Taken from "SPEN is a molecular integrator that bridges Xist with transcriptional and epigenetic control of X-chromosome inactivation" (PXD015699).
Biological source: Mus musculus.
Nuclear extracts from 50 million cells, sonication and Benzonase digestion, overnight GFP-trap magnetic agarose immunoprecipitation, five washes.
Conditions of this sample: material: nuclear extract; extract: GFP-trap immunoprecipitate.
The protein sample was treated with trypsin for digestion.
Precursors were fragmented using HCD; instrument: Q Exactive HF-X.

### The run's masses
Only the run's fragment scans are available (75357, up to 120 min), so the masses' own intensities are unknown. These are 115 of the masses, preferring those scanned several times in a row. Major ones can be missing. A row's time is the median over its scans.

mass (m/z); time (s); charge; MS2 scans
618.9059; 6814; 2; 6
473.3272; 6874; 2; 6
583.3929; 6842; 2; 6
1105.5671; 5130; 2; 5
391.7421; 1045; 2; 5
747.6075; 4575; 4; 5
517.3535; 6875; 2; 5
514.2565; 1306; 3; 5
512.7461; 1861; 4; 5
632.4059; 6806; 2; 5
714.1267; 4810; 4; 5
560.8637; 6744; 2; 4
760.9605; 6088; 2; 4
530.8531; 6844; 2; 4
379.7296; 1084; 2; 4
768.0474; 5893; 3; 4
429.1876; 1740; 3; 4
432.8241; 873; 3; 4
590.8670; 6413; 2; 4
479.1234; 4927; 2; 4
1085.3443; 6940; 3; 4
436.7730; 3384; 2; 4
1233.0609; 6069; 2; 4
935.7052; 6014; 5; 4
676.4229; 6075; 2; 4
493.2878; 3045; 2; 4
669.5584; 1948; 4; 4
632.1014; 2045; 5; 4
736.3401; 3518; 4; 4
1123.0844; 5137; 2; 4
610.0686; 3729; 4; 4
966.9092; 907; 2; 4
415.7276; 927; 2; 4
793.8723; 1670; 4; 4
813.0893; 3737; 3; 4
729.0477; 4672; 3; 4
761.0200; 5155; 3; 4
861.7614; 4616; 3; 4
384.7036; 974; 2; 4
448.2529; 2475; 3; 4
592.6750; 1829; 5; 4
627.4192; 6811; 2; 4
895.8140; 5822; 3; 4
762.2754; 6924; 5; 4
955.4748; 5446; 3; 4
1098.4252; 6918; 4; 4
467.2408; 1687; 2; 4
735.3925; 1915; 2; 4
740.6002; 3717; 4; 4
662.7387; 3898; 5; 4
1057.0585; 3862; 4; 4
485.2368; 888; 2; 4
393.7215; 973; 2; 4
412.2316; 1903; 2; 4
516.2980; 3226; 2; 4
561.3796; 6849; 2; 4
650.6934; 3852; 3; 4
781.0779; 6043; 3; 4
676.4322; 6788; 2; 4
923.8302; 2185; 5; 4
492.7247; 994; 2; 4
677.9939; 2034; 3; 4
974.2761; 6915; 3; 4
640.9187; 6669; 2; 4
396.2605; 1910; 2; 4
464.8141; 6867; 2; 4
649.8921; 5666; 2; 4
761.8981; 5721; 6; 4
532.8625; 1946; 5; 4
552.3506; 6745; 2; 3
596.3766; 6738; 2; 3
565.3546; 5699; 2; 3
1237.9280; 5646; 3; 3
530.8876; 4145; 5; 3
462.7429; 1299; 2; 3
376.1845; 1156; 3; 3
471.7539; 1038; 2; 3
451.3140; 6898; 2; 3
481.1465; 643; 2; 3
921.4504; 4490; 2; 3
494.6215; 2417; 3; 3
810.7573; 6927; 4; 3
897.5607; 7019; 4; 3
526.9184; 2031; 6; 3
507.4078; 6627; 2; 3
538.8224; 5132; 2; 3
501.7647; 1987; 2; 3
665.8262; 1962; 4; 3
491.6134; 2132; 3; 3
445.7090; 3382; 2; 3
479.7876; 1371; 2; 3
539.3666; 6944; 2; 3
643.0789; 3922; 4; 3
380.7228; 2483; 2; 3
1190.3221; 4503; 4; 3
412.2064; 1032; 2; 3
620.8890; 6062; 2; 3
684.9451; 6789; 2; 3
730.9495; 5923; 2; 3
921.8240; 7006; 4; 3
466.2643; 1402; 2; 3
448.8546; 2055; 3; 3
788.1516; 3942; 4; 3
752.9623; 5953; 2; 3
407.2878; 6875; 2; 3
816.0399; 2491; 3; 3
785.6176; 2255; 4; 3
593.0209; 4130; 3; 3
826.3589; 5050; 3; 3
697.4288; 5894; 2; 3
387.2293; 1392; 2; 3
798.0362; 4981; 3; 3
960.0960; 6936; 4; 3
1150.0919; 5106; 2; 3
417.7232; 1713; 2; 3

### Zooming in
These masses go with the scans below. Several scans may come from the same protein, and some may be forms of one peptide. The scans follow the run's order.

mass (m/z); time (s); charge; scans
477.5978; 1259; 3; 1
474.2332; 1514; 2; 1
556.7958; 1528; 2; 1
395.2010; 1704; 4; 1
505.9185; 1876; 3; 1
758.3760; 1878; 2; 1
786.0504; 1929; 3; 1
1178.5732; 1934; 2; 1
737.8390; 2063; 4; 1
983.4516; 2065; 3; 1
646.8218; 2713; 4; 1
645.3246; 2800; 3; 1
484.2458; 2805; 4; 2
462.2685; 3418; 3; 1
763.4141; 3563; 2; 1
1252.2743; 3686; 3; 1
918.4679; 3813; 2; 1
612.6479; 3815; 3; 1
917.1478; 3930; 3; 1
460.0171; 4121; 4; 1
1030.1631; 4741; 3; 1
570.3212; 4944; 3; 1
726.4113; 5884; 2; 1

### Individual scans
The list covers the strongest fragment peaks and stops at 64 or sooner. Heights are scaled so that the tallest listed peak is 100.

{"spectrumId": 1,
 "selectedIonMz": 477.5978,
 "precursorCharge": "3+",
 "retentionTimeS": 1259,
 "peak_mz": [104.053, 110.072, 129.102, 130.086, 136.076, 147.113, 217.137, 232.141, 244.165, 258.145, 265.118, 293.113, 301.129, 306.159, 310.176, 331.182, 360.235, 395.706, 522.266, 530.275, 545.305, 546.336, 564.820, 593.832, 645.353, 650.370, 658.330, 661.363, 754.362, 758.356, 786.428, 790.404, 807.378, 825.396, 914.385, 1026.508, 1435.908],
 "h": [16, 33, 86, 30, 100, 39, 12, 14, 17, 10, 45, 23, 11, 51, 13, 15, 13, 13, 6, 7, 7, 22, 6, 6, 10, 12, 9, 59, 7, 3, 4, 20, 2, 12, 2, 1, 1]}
Annotation: 129.10: y1-H2O, 147.11: y1, 130.09: y1-NH3, 104.05: Imm-M, 217.14: a2, 650.37: y10++, 258.15: y2-NH3, 645.35: y5, 658.33: b5, 530.28: b4, 522.27: b8++, 593.83: y9++, 786.43: b6, 1026.51: b8-NH3
Peptide candidates:
* MLREQKEQLQK [near certain, 99%]
Protein: YLP motif-containing protein 1 (Ylpm1, D3YWX2)

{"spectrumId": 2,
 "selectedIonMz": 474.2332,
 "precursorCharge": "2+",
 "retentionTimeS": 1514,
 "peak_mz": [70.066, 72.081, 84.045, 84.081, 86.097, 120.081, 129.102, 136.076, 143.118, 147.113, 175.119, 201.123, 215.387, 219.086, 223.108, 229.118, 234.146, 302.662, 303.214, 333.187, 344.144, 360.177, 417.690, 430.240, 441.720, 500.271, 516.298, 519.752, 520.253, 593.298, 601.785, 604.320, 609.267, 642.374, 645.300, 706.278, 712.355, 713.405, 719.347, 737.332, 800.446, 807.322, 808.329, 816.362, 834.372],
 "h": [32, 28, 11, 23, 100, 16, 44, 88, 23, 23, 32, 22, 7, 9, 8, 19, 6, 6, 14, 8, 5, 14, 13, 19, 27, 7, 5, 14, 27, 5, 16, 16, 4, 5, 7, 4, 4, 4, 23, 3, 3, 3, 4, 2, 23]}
Annotation: 86.10: Imm-L/I, 129.10: y1-H2O, 84.08: Imm-K-NH3, 719.35: y5, 834.37: y6, 147.11: y1, 201.12: a2, 229.12: b2, 604.32: y4, 360.18: y5++, 303.21: y2, 417.69: y6++, 302.66: y4++, 344.14: b3, 816.36: y6-H2O
Peptide candidates:
* LDDWDRK [near certain, 99%]
Protein: YLP motif-containing protein 1 (Ylpm1, D3YWX2)

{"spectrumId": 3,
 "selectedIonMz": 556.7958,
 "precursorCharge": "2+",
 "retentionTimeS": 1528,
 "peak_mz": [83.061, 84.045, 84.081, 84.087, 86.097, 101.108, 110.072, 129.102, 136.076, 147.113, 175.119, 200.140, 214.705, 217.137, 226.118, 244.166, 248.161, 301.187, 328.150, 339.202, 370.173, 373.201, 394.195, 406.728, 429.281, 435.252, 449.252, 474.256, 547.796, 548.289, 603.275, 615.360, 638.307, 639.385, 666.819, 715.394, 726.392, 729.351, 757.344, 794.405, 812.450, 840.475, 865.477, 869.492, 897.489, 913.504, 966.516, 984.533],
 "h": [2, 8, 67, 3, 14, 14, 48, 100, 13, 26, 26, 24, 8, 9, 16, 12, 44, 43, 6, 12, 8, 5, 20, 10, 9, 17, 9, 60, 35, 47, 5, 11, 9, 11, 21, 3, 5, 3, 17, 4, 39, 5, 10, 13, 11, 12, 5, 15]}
Annotation: 129.10: y1-H2O, 84.08: Imm-K-NH3, 548.29: precursor-NH3++, 301.19: y3, 547.80: precursor-H2O++, 147.11: y1, 984.53: y9, 101.11: Imm-K, 244.17: y2, 615.36: y5, 897.49: y8, 449.25: y8++, 429.28: y4, 84.05: Imm-Q-NH3, 370.17: b4, 840.48: y7, 966.52: y9-H2O, 726.39: y6-NH3, 794.41: b7-H2O
Peptide candidates:
* QSGPQWKGPK [near certain, 99%]
Protein: YLP motif-containing protein 1 (Ylpm1, D3YWX2)
Probably mixed in: KATPQIPETK (2+), giving 200.14: b2, 248.16: y2, 474.26: y4, 639.39: b6, 812.45: y7, 865.48: b8, 913.50: y8

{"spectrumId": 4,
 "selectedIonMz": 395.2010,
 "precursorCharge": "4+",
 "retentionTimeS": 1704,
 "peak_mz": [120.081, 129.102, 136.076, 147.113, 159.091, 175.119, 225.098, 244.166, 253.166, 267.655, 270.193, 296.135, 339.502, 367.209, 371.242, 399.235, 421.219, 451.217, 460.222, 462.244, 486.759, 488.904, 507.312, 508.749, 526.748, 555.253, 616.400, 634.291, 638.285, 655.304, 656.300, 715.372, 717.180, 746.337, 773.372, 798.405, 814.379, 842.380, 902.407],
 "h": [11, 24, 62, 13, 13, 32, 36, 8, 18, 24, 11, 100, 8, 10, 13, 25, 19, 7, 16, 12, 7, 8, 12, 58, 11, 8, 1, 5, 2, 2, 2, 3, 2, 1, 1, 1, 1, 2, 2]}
Annotation: 136.08: Imm-Y, 508.75: y8++, 175.12: y1, 399.24: b3, 253.17: b2-NH3, 460.22: y7++, 371.24: a3, 159.09: Imm-W, 462.24: y3, 270.19: b2, 555.25: int PERGD, 339.50: y8+++, 488.90: y11+++, 451.22: y7-H2O++, 634.29: y5, 902.41: y7-NH3, 656.30: int PERGDT, 773.37: y6-NH3
Peptide candidates:
* IREYPERGDTWR [near certain, 99%]
Protein: YLP motif-containing protein 1 (Ylpm1, D3YWX2)

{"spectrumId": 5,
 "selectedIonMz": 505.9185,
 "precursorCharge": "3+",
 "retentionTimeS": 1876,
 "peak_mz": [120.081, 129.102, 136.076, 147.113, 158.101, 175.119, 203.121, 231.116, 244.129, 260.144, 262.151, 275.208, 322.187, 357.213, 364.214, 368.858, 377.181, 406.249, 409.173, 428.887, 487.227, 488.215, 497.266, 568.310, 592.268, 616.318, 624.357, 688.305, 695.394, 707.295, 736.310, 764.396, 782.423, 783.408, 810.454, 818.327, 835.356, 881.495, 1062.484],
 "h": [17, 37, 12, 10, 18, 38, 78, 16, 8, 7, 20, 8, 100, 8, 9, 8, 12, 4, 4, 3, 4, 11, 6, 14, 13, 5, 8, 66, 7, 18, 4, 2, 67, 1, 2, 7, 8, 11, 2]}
Annotation: 175.12: y1, 262.15: y2, 707.30: y6, 568.31: b6, 592.27: y5, 377.18: y3, 488.22: y4-NH3, 357.21: b3, 835.36: y7, 244.13: b2, 818.33: y7-NH3, 409.17: y7-H2O++, 487.23: y4-H2O, 1062.48: y10
Peptide candidates:
* DKIPGGLQDSQDSR [near certain, 99%]
Protein: YLP motif-containing protein 1 (Ylpm1, D3YWX2)
Probably mixed in: MVSAAFMKK (2+), giving 147.11: y1, 231.12: b2, 275.21: y2, 406.25: y3, 624.36: y5, 695.39: y6, 782.42: y7, 881.50: y8

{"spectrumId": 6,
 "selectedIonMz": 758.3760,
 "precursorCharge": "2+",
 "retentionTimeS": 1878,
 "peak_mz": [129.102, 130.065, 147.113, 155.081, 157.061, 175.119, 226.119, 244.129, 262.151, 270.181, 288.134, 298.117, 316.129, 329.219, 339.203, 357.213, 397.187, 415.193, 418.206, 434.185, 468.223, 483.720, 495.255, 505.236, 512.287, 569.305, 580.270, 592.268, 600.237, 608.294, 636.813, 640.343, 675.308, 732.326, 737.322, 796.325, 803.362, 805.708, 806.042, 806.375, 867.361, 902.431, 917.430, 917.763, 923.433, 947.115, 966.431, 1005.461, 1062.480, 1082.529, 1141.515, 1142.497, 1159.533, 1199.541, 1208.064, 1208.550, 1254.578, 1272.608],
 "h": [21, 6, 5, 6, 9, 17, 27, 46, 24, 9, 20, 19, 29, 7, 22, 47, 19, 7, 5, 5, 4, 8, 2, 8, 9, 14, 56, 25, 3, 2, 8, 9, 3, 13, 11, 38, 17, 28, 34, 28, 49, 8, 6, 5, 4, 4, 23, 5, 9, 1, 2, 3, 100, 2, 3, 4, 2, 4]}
Same neutral mass as scan 5, in a different charge state and at about the same time. Recurring here: scan 5's b2, b3, y1, y2, y5 and y10.
Annotation: 1159.53: y11, 580.27: y11++, 357.21: b3, 244.13: b2, 226.12: b2-H2O, 592.27: y5, 262.15: y2, 339.20: b3-H2O, 175.12: y1, 1062.48: y10, 505.24: y4, 636.81: y12++, 329.22: a3, 155.08: int PG, 1005.46: y9, 1272.61: y12, 1142.50: y11-NH3, 1141.52: y11-H2O
Peptide candidates:
* DKIPGGLQDSQDSR [near certain, 99%]
Protein: YLP motif-containing protein 1 (Ylpm1, D3YWX2)

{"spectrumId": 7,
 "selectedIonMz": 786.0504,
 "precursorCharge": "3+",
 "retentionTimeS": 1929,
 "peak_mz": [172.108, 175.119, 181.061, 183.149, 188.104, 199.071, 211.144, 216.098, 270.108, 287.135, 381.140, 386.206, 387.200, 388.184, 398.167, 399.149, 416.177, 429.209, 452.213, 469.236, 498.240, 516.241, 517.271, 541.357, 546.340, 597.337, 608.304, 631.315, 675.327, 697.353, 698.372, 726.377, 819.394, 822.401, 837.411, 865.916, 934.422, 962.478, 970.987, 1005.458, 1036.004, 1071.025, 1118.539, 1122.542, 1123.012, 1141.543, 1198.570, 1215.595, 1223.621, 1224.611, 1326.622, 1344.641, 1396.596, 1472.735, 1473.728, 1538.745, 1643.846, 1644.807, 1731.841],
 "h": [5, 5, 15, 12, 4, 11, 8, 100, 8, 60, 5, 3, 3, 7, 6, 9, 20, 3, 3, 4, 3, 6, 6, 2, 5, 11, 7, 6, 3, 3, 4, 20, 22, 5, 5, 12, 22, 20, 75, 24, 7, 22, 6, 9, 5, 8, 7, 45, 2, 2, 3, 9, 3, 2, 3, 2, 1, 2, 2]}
Annotation: 216.10: b2, 970.99: y18++, 287.14: b3, 1215.60: y11, 1005.46: y9, 934.42: y8, 819.39: y7, 1071.03: y20++, 962.48: y18-NH3++, 416.18: b4, 865.92: y16++, 183.15: int PL-CO, 199.07: b2-NH3, 597.34: int PLSGNK, 399.15: b4-NH3, 1344.64: y12, 211.14: int PL, 270.11: b3-NH3, 1141.54: b11, 388.18: a4, 1198.57: y11-NH3, 608.30: y11++, 398.17: b4-H2O, 517.27: y4, 631.32: y5, 1118.54: y10, 822.40: y15++, 188.10: a2, 469.24: int NKEP, 386.21: y3-NH3, 387.20: int SGNK, 1326.62: y12-H2O, 498.24: b10-NH3++, 1473.73: y13 isotope, 429.21: int GNKE, 1472.74: y13
Peptide candidates:
* SQAEPLSGNKEPLADTSNNQQK [near certain, 99%]
Protein: YLP motif-containing protein 1 (Ylpm1, D3YWX2)

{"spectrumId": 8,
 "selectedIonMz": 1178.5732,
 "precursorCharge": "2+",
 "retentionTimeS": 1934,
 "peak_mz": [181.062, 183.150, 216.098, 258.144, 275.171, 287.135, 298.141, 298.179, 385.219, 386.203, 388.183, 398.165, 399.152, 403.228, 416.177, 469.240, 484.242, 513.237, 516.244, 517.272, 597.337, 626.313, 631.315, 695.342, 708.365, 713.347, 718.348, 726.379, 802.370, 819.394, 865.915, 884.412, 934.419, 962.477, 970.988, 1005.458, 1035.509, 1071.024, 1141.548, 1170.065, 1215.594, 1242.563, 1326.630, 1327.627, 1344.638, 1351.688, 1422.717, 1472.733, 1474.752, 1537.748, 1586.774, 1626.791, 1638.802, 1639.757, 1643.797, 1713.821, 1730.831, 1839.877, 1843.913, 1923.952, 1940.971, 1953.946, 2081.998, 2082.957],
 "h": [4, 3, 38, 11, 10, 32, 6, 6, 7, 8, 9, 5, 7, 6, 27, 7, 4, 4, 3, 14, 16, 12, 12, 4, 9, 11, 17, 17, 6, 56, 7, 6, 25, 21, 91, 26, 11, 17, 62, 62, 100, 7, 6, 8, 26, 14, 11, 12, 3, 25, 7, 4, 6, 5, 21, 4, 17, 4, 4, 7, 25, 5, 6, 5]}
The same neutral mass as scan 7, at another charge and at about the same time. Recurring here: that scan's y8, y9, y11, y12, y13, y16++, y18++ and y20++.
Annotation: 1215.59: y11, 970.99: y18++, 1170.07: precursor-NH3++, 1141.55: b11, 819.39: y7, 216.10: b2, 287.14: b3, 416.18: b4, 1344.64: y12, 1005.46: y9, 1940.97: y18, 1537.75: b15, 934.42: y8, 962.48: y18-NH3++, 1643.80: y15, 1730.83: y16, 718.35: y6, 1071.02: y20++, 597.34: int PLSGNK, 517.27: y4, 1351.69: b13, 626.31: b6, 1472.73: y13, 631.32: y5, 258.14: y2-NH3, 1035.51: y19++, 1422.72: b14, 713.35: b7, 275.17: y2, 388.18: a4, 386.20: y3-NH3, 1327.63: y12-H2O isotope, 1923.95: y18-NH3, 865.92: y16++, 399.15: b4-NH3, 1586.77: y14, 469.24: int NKEP, 385.22: y3-H2O, 1326.63: y12-H2O, 403.23: y3, 298.18: int PLS, 1638.80: b16, 884.41: b9, 802.37: y7-NH3, 298.14: int AEP, 398.17: b4-H2O, 1839.88: b18, 1843.91: y17, 695.34: b7-H2O
Peptide candidates:
* SQAEPLSGNKEPLADTSNNQQK [near certain, 99%]
Protein: YLP motif-containing protein 1 (Ylpm1, D3YWX2)

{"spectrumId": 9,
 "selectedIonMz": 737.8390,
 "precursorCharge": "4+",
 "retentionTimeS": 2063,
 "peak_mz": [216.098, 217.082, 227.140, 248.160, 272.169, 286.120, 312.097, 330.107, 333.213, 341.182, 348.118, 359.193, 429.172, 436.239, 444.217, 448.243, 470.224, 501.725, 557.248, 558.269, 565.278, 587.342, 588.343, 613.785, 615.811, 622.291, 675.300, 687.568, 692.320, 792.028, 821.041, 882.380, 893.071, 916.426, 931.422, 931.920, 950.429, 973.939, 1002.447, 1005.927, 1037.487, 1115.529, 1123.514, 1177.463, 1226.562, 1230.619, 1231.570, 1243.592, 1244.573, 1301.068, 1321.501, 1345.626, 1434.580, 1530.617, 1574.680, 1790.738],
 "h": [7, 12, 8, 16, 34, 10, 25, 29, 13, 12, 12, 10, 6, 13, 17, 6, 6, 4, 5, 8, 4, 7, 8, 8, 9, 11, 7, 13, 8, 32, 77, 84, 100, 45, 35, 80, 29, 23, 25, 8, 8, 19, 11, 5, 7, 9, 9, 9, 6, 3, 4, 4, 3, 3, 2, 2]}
Annotation: 893.07: y26+++, 821.04: y24+++, 792.03: y23+++, 1002.45: y9, 973.94: b20++, 1115.53: y10, 444.22: y8++, 248.16: y2, 436.24: y4, 217.08: int SE, 341.18: b4-H2O, 622.29: y11++, 1123.51: y21++, 359.19: b4, 1243.59: y11, 558.27: y10++, 1037.49: y19++, 613.79: y11-NH3++, 1226.56: y11-NH3, 216.10: int SQ, 470.22: b5-H2O, 557.25: b6-H2O, 501.73: y9++, 565.28: y5
Peptide candidates:
* TGLSESGAGDKSQDDSGLQLDHGQESTTK [very likely, 90%]
Protein: PWWP domain-containing DNA repair factor 3A (Pwwp3a, Q6DID5)

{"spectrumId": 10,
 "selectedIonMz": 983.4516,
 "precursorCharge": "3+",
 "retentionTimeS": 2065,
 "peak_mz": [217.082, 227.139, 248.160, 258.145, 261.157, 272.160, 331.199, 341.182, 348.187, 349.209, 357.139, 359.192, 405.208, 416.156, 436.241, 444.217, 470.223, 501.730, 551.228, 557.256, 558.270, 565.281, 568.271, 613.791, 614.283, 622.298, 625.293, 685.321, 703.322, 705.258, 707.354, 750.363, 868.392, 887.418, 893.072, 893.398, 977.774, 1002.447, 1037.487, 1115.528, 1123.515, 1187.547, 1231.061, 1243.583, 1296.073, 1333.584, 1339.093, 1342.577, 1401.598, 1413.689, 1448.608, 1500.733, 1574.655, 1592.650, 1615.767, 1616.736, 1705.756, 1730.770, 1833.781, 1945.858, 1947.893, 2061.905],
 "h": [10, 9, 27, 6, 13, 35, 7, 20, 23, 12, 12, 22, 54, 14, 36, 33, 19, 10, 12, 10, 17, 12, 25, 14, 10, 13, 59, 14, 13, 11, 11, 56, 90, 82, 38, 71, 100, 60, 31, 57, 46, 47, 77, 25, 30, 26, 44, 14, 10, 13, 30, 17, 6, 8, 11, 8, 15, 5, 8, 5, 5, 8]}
The same neutral mass as scan 9, in a different charge state and at about the same time. The peaks in common include that scan's y9, y9++, y10, y10++, y11, y11++, y19++ and y21++.
Annotation: 977.77: precursor-NH3+++, 887.42: y8, 1231.06: y24++, 1002.45: y9, 1115.53: y10, 750.36: y7, 1187.55: y23++, 1123.52: y21++, 1339.09: y26++, 436.24: y4, 272.16: b3, 444.22: y8++, 1037.49: y19++, 1448.61: b15, 248.16: y2, 1333.58: b14, 1243.58: y11, 359.19: b4, 341.18: b4-H2O, 470.22: b5-H2O, 1500.73: y14, 558.27: y10++, 1705.76: b18, 613.79: y11-NH3++, 1342.58: b27-NH3++, 685.32: b8-H2O, 622.30: y11++, 703.32: b8, 1413.69: y13, 565.28: y5, 349.21: y3, 1615.77: y15, 707.35: y13++, 557.26: b6-H2O, 614.28: b7-H2O, 501.73: y9++, 217.08: int SE, 1401.60: b28++, 1833.78: b19, 1592.65: b17, 2061.91: b21, 331.20: y3-H2O, 258.15: int GLS, 1574.66: b17-H2O, 1945.86: y18, 1730.77: y16
Peptide candidates:
* TGLSESGAGDKSQDDSGLQLDHGQESTTK [near certain, 99%]
Protein: PWWP domain-containing DNA repair factor 3A (Pwwp3a, Q6DID5)

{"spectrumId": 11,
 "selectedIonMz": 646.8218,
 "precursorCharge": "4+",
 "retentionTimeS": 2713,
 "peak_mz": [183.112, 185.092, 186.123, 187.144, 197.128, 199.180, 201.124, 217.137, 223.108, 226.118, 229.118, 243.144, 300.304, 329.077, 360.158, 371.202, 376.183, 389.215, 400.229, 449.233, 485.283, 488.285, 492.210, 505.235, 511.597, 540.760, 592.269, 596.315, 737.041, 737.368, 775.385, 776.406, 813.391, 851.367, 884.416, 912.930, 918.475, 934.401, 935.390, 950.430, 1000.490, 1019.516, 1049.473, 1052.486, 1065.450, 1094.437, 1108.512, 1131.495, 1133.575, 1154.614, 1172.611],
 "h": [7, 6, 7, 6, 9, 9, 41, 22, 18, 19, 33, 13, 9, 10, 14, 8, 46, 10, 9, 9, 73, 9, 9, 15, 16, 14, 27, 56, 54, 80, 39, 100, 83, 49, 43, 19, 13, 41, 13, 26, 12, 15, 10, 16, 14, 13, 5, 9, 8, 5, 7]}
Annotation: 776.41: b14++, 813.39: b23+++, 596.32: b6, 737.04: b20+++, 376.18: y4, 884.42: y16-NH3++, 912.93: y17-NH3++, 511.60: y14+++, 1052.49: b10, 360.16: int PDF, 1133.58: b21++, 371.20: int DRV
Peptide candidates:
* GLGRPDFGHDRVPFRSELGDGGDK [very likely, 90%]
Protein: YLP motif-containing protein 1 (Ylpm1, D3YWX2)

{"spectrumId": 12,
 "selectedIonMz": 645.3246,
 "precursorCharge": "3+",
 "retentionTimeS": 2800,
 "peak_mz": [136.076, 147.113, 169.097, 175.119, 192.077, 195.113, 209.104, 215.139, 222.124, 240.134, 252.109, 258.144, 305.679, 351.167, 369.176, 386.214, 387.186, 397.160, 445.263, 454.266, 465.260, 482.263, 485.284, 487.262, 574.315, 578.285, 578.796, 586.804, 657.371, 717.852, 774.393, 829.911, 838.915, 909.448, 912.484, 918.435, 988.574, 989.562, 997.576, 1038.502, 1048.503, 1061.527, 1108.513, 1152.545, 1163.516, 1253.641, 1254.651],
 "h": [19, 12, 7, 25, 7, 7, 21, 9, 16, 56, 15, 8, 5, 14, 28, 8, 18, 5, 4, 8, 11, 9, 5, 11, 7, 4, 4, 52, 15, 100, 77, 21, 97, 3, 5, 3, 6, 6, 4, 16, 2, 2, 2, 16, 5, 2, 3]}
Annotation: 717.85: y11++, 838.92: y13++, 774.39: y12++, 240.13: b2-H2O, 586.80: y9++, 369.18: b3-H2O, 175.12: y1, 829.91: y13-H2O++, 387.19: b3, 465.26: y7++, 482.26: b4-H2O, 258.14: b2, 912.48: y7-NH3, 445.26: y3, 578.29: y9-NH3++
Peptide candidates:
* EKEIFDNELLEERNR [near certain, 99%]
Protein: PWWP domain-containing DNA repair factor 3A (Pwwp3a, Q6DID5)

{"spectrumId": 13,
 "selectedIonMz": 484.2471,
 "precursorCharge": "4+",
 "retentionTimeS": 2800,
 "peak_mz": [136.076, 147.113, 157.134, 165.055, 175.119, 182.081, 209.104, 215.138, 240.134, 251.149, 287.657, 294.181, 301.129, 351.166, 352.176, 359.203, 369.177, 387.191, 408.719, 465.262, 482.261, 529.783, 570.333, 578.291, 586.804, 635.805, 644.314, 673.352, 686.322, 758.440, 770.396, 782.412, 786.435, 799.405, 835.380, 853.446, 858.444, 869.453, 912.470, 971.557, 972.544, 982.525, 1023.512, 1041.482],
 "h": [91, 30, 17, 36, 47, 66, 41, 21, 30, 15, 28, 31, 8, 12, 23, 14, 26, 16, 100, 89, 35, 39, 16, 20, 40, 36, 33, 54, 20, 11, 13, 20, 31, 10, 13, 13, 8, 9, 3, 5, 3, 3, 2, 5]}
Same neutral mass as scan 12, in a different charge state and at about the same time. Recurring here: that scan's b3, y1, y7++ and y9++.
Annotation: 408.72: y6++, 465.26: y7++, 175.12: y1, 586.80: y9++, 529.78: y8++, 635.81: y10-NH3++, 482.26: b4-H2O, 644.31: y10++, 240.13: b2-H2O, 287.66: y4++, 369.18: b3-H2O, 352.18: y5++, 578.29: y9-NH3++, 686.32: y5-NH3, 387.19: b3, 799.41: y6-NH3
Peptide candidates:
* EKEIFDNELLEERNR [near certain, 99%]
Protein: PWWP domain-containing DNA repair factor 3A (Pwwp3a, Q6DID5)

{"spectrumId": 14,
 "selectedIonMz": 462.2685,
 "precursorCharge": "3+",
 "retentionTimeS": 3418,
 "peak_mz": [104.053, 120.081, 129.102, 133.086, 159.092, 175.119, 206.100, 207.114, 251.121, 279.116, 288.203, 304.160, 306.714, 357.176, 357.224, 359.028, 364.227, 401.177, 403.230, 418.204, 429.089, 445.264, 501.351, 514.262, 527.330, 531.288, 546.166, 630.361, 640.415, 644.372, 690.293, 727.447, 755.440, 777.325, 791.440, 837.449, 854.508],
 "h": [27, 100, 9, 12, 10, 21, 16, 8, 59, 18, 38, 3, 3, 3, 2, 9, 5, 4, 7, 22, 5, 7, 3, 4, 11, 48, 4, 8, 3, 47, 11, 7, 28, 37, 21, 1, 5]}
Annotation: 531.29: y4, 755.44: b7, 418.20: y3, 175.12: y1, 527.33: b5, 630.36: y5, 727.45: a7, 854.51: b8, 514.26: y4-NH3, 401.18: y3-NH3, 640.42: b6, 357.18: int LNE, 304.16: y2, 357.22: b3
Peptide candidates:
* SLRVALDVLNER [near certain, 99%]
Protein: PWWP domain-containing DNA repair factor 3A (Pwwp3a, Q6DID5)

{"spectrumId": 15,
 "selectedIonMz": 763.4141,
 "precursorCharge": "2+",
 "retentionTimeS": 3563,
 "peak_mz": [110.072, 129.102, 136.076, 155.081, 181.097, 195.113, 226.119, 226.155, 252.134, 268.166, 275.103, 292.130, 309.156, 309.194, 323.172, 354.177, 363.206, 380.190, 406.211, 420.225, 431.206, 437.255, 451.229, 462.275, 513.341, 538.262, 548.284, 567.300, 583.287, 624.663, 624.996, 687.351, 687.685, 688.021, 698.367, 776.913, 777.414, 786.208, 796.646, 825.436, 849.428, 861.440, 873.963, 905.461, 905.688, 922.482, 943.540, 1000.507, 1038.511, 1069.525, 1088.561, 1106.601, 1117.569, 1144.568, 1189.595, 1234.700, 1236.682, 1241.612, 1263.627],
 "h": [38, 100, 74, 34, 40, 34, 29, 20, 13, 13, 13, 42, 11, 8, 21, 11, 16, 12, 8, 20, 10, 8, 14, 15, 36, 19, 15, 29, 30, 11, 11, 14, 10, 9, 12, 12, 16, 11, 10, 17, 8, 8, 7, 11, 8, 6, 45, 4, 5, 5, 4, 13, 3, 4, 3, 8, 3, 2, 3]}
Annotation: 129.10: y1-H2O, 136.08: Imm-Y, 943.54: y8, 292.13: b2, 513.34: y5, 583.29: b4, 420.23: b3, 1106.60: y9, 268.17: int PAV, 275.10: b2-NH3, 698.37: int PFWPAV, 431.21: int PFW, 1234.70: y10, 1263.63: b10-NH3
Peptide candidates:
* YQKYPFWPAVVK [very likely, 90%]
Protein: PWWP domain-containing DNA repair factor 3A (Pwwp3a, Q6DID5)

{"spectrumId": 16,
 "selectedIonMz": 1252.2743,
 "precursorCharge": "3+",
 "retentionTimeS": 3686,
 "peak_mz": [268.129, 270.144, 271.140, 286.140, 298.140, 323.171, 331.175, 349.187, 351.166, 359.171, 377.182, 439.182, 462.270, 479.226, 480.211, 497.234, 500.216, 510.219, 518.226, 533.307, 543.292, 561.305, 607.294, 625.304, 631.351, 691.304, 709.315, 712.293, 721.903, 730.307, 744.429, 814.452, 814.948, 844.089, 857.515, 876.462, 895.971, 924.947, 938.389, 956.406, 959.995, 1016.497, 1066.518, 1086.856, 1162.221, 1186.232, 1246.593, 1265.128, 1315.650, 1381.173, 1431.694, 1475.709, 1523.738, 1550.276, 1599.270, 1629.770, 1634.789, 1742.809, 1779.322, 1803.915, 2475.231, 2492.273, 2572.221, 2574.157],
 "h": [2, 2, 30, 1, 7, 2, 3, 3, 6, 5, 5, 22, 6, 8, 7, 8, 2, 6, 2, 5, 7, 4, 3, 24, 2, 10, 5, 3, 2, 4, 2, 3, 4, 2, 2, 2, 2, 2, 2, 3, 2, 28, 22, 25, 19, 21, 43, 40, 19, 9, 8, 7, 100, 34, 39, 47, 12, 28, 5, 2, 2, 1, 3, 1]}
Annotation: 1523.74: y24++, 1629.77: y26++, 1246.59: precursor-NH3+++, 1265.13: y19++, 271.14: b3, 1742.81: y28++, 439.18: int PEPD, 1315.65: y20++, 1162.22: y28+++, 691.30: b7-H2O, 1381.17: y21++, 497.23: b5, 1431.69: y22++, 479.23: b5-H2O, 480.21: b5-NH3, 351.17: b4-NH3, 709.32: b7, 814.95: y12++ isotope, 814.45: y12++, 744.43: y6, 631.35: y5, 960.00: y14++, 518.23: int PSTMT, 268.13: int PST-H2O, 895.97: y13++, 857.52: y7, 286.14: int PST
Peptide candidates:
* QAAPEPDPSTMTPQEQQQYWYRQHLLSLQQR [very likely, 90%]
Protein: YLP motif-containing protein 1 (Ylpm1, D3YWX2)

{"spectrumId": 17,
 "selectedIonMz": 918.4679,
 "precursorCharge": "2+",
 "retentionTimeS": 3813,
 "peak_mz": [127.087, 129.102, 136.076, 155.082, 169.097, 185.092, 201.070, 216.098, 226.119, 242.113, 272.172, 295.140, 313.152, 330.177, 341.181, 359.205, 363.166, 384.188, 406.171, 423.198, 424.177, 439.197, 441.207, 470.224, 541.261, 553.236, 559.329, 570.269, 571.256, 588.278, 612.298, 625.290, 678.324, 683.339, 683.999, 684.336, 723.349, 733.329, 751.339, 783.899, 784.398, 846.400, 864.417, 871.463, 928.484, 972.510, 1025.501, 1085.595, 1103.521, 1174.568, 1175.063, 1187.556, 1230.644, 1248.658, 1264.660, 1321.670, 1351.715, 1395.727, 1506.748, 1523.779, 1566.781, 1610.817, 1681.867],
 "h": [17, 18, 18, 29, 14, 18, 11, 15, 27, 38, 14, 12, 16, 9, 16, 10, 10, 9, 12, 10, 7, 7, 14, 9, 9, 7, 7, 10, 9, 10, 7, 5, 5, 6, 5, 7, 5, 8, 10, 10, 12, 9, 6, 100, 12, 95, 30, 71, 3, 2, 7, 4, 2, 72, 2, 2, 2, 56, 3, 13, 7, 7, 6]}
Annotation: 871.46: y8, 972.51: y9, 1248.66: y11, 1085.60: y10, 1395.73: y12, 155.08: b2, 226.12: b3, 185.09: int SP, 136.08: Imm-Y, 127.09: a2, 313.15: b4, 216.10: int SQ, 272.17: y2, 169.10: int PA, 441.21: b5, 1523.78: y13, 295.14: b4-H2O, 359.21: y3, 588.28: b6, 751.34: b7, 423.20: b5-H2O, 570.27: b6-H2O, 363.17: int SQF, 571.26: b6-NH3, 384.19: int PASQ, 733.33: b7-H2O, 439.20: int QFY, 1610.82: y14, 864.42: b8, 1681.87: y15, 723.35: a7, 1506.75: y13-NH3, 1230.64: y11-H2O
Peptide candidates:
* GPASQFYITPNTSLSPR [near certain, 99%]
Protein: YLP motif-containing protein 1 (Ylpm1, D3YWX2)

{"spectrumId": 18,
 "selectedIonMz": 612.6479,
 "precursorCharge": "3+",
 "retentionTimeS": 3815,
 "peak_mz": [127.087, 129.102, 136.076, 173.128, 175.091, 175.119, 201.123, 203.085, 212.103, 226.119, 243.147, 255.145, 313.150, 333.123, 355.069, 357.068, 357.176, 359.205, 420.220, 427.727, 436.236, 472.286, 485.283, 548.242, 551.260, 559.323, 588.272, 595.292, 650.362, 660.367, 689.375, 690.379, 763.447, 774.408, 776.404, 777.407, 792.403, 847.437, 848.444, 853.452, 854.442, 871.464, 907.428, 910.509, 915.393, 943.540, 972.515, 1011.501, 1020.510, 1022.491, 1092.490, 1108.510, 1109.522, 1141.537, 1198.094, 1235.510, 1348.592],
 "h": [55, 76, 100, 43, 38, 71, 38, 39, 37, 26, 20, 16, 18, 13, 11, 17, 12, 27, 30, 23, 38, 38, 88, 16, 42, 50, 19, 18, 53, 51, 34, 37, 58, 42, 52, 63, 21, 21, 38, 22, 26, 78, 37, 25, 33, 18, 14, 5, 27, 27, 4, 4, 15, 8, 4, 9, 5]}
The same neutral mass as scan 17, in a different charge state and at about the same time. The peaks in common include that scan's b3, b4, b6, y3, y8 and y9.
Annotation: 136.08: Imm-Y, 871.46: y8, 175.12: y1, 127.09: a2, 660.37: y6, 559.32: y5, 173.13: int SL-CO, 774.41: y7, 472.29: y4, 201.12: int SL, 436.24: y8++, 212.10: int PN, 359.21: y3, 854.44: y8-NH3, 226.12: b3, 427.73: y8-NH3++, 853.45: y8-H2O, 588.27: b6, 313.15: b4, 255.15: y2-NH3, 972.52: y9
Peptide candidates:
* GPASQFYITPNTSLSPR [near certain, 99%]
Protein: YLP motif-containing protein 1 (Ylpm1, D3YWX2)

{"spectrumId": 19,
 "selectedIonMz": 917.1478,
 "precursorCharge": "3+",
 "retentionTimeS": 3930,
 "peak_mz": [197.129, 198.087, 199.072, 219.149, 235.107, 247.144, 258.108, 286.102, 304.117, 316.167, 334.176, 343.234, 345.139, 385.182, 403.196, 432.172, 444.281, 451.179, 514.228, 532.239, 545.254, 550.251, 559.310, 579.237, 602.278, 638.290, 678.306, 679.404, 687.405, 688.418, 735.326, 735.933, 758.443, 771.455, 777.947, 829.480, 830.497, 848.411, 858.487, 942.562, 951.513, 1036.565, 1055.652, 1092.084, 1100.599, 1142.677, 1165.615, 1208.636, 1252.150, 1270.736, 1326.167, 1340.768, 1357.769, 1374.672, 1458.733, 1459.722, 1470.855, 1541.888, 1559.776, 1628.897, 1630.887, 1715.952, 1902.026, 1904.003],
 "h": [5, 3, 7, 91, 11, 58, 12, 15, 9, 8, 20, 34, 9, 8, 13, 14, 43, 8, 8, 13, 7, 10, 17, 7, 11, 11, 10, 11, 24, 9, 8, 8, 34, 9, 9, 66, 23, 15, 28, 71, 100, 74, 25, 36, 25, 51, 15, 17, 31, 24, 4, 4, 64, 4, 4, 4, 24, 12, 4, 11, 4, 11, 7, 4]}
Annotation: 951.51: y19++, 219.15: a2, 1036.57: y21++, 942.56: y9, 829.48: y8, 1357.77: y13, 247.14: b2, 1142.68: y11, 444.28: y4, 1092.08: y22-NH3++, 343.23: y3, 758.44: y7, 1252.15: y25++, 858.49: y17++, 1055.65: y10, 1100.60: y22++, 687.41: y6, 1470.86: y14, 1270.74: y12, 334.18: b3, 559.31: y5, 1208.64: y24++, 848.41: b8, 432.17: int SSEQ, 403.20: b4-H2O, 532.24: b5-H2O, 258.11: int EQ, 1541.89: y15, 1715.95: y17, 235.11: int FS, 678.31: b6, 550.25: b5, 345.14: int SEQ, 771.46: y15++, 316.17: b3-H2O, 451.18: int FSSE, 735.33: b7, 735.93: y14++, 1902.03: y19, 197.13: int PV
Peptide candidates:
* VFSSEQGLGESSALSQSIIAAKDTPVK [near certain, 99%]
Protein: YLP motif-containing protein 1 (Ylpm1, D3YWX2)

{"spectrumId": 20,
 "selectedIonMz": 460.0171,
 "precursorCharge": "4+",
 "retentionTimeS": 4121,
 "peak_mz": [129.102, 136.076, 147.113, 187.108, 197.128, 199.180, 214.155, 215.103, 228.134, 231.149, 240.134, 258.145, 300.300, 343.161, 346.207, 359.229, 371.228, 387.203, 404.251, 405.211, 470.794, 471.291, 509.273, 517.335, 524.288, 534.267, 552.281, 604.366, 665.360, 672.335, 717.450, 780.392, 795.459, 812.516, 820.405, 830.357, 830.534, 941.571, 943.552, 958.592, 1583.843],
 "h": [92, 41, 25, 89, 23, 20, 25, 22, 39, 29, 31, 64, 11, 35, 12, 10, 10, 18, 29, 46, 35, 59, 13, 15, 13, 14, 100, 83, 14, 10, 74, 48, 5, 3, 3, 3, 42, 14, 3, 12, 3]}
Annotation: 552.28: b4, 129.10: y1-H2O, 187.11: int DV-CO, 604.37: y5, 717.45: y6, 258.15: b2, 471.29: y8-NH3++, 780.39: b6, 405.21: b3, 830.53: y7, 228.13: int VQ, 470.79: y8-H2O++, 343.16: int DVQ, 240.13: b2-H2O, 404.25: y3, 147.11: y1, 215.10: int DV, 387.20: b3-H2O, 517.34: y4, 941.57: y8-NH3, 665.36: b5, 534.27: b4-H2O, 524.29: a4, 958.59: y8, 359.23: y6++, 371.23: int LKE
Peptide candidates:
* KEFFLDVQILSLKEK [near certain, 99%]
Protein: PWWP domain-containing DNA repair factor 3A (Pwwp3a, Q6DID5)

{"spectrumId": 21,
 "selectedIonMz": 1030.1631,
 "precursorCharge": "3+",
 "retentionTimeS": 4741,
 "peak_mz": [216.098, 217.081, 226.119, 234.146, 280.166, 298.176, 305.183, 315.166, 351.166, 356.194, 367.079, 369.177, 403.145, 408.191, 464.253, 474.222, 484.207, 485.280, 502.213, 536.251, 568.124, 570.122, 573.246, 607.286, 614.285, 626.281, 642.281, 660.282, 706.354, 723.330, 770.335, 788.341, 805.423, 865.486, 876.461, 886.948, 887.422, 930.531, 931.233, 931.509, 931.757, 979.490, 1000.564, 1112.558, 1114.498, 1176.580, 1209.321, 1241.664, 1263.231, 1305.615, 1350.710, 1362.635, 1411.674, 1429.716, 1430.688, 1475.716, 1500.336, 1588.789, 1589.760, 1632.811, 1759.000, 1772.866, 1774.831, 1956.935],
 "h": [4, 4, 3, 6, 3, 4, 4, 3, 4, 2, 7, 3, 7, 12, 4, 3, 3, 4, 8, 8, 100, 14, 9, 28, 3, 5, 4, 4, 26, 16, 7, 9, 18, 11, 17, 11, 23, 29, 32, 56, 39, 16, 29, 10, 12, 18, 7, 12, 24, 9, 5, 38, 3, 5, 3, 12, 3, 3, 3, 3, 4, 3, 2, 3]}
Annotation: 1362.64: y14, 607.29: y6, 706.35: y7, 887.42: b9, 805.42: y8, 1176.58: y12, 876.46: y9, 1475.72: y15, 408.19: y4, 1114.50: b12-H2O, 886.95: y18++, 788.34: b8, 573.25: b6, 1305.62: y13, 536.25: y5, 502.21: b5, 403.15: b4, 770.34: b8-H2O, 234.15: y2, 298.18: int PSL, 660.28: b7, 217.08: b2, 305.18: y3, 642.28: b7-H2O, 280.17: int PSL-H2O, 1772.87: y18, 484.21: b5-H2O, 1588.79: y16, 369.18: int PSPS, 315.17: int SQV, 474.22: a5, 356.19: int GQAV
Peptide candidates:
* TDADVASQVSSAPSPSLLGEDGQAVVAQCASK [near certain, 99%]
Protein: PWWP domain-containing DNA repair factor 3A (Pwwp3a, Q6DID5)

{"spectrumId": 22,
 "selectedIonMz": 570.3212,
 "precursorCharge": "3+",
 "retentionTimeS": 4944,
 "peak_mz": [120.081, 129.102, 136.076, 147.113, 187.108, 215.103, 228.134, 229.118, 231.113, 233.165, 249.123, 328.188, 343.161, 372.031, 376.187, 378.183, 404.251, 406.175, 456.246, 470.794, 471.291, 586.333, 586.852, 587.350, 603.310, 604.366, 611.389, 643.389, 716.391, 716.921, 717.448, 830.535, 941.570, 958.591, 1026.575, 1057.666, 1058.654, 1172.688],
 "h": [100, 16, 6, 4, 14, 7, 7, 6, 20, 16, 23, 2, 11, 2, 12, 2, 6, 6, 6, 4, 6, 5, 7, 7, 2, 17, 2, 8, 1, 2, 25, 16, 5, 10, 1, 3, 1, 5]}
Compared with scan 20, the neutral mass is about 128.10 Da lighter. The peaks in common include that scan's y1, y3, y5, y6, y7 and y8.
Annotation: 120.08: Imm-F, 717.45: y6, 249.12: a2, 604.37: y5, 830.54: y7, 129.10: y1-H2O, 187.11: int DV-CO, 376.19: int FLD, 343.16: int DVQ, 958.59: y8, 643.39: y11++, 587.35: y10++ isotope, 228.13: int VQ, 215.10: int DV, 586.85: y10++, 406.18: b3-H2O, 404.25: y3, 456.25: int LDVQ, 229.12: int LD, 471.29: y8-NH3++, 1172.69: y10, 941.57: y8-NH3, 147.11: y1, 470.79: y8-H2O++, 1057.67: y9, 716.92: y12++, 328.19: int LDV
Peptide candidates:
* EFFLDVQILSLKEK [near certain, 99%]
Protein: PWWP domain-containing DNA repair factor 3A (Pwwp3a, Q6DID5)

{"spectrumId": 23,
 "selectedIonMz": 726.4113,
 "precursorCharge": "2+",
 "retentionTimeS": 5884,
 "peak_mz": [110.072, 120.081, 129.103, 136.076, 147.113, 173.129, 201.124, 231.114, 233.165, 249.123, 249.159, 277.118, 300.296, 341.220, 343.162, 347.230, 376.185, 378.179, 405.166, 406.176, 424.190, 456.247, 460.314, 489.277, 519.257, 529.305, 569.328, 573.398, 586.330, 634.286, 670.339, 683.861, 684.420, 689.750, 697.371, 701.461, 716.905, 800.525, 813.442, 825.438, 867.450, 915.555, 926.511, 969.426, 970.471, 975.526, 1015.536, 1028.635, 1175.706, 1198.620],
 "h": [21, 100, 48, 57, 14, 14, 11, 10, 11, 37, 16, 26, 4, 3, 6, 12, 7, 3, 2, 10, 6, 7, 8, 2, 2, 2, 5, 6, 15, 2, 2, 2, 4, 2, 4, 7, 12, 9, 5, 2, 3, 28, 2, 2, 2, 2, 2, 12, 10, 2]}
Against scan 22, the neutral mass is about 257.13 Da lighter. The peaks in common include that scan's y1. Shifted by that mass: that scan's y5 to 347.23 (y3 here), y6 to 460.31 (y4 here), y7 to 573.40 (y5 here), y8 to 701.46 (y6 here), y9 to 800.53 (y7 here).
Annotation: 120.08: Imm-F, 129.10: y1-H2O, 249.12: a2, 915.56: y8, 277.12: b2, 147.11: y1, 173.13: int LS-CO, 347.23: y3, 1028.64: y9, 201.12: int LS, 406.18: b3-H2O, 1175.71: y10, 800.53: y7, 460.31: y4, 456.25: int LDVQ, 376.19: int FLD, 701.46: y6, 573.40: y5, 424.19: b3, 343.16: int DVQ, 341.22: int VQI, 519.26: b4-H2O, 634.29: b5-H2O
Peptide candidates:
* EFFLDVQILSLK [near certain, 99%]
Protein: PWWP domain-containing DNA repair factor 3A (Pwwp3a, Q6DID5)

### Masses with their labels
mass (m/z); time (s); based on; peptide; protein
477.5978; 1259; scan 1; MLREQKEQLQK; Ylpm1
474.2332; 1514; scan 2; LDDWDRK; Ylpm1
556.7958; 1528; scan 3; QSGPQWKGPK; Ylpm1
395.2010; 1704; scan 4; IREYPERGDTWR; Ylpm1
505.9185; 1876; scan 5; DKIPGGLQDSQDSR; Ylpm1
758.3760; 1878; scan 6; DKIPGGLQDSQDSR; Ylpm1
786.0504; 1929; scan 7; SQAEPLSGNKEPLADTSNNQQK; Ylpm1
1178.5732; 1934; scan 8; SQAEPLSGNKEPLADTSNNQQK; Ylpm1
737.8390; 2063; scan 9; TGLSESGAGDKSQDDSGLQLDHGQESTTK; Pwwp3a
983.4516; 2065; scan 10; TGLSESGAGDKSQDDSGLQLDHGQESTTK; Pwwp3a
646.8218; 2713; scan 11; GLGRPDFGHDRVPFRSELGDGGDK; Ylpm1
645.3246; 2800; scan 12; EKEIFDNELLEERNR; Pwwp3a
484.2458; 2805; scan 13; EKEIFDNELLEERNR; Pwwp3a
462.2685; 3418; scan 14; SLRVALDVLNER; Pwwp3a
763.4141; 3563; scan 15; YQKYPFWPAVVK; Pwwp3a
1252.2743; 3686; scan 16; QAAPEPDPSTMTPQEQQQYWYRQHLLSLQQR; Ylpm1
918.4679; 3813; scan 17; GPASQFYITPNTSLSPR; Ylpm1
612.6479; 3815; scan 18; GPASQFYITPNTSLSPR; Ylpm1
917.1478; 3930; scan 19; VFSSEQGLGESSALSQSIIAAKDTPVK; Ylpm1
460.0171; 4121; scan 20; KEFFLDVQILSLKEK; Pwwp3a
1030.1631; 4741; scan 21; TDADVASQVSSAPSPSLLGEDGQAVVAQCASK; Pwwp3a
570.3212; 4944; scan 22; EFFLDVQILSLKEK; Pwwp3a
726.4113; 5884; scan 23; EFFLDVQILSLK; Pwwp3a

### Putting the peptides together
- Scans 1, 2, 3, 4, 5, 6, 7, 8, 11, 16, 17, 18 and 19: 10 peptides of YLP motif-containing protein 1 (Ylpm1, D3YWX2). These scans cover residues 276-306, 709-735, 810-836, 853-874, 1087-1100, 1151-1174, 1213-1219, 1368-1379 and 1460-1470 of its 2139 residues.
- Scans 9, 10, 12, 13, 14, 15, 20, 21, 22 and 23: 8 peptides of PWWP domain-containing DNA repair factor 3A (Pwwp3a, Q6DID5). These scans cover residues 34-48, 90-101, 123-154, 182-210, 391-402 and 665-679 of its 682 residues.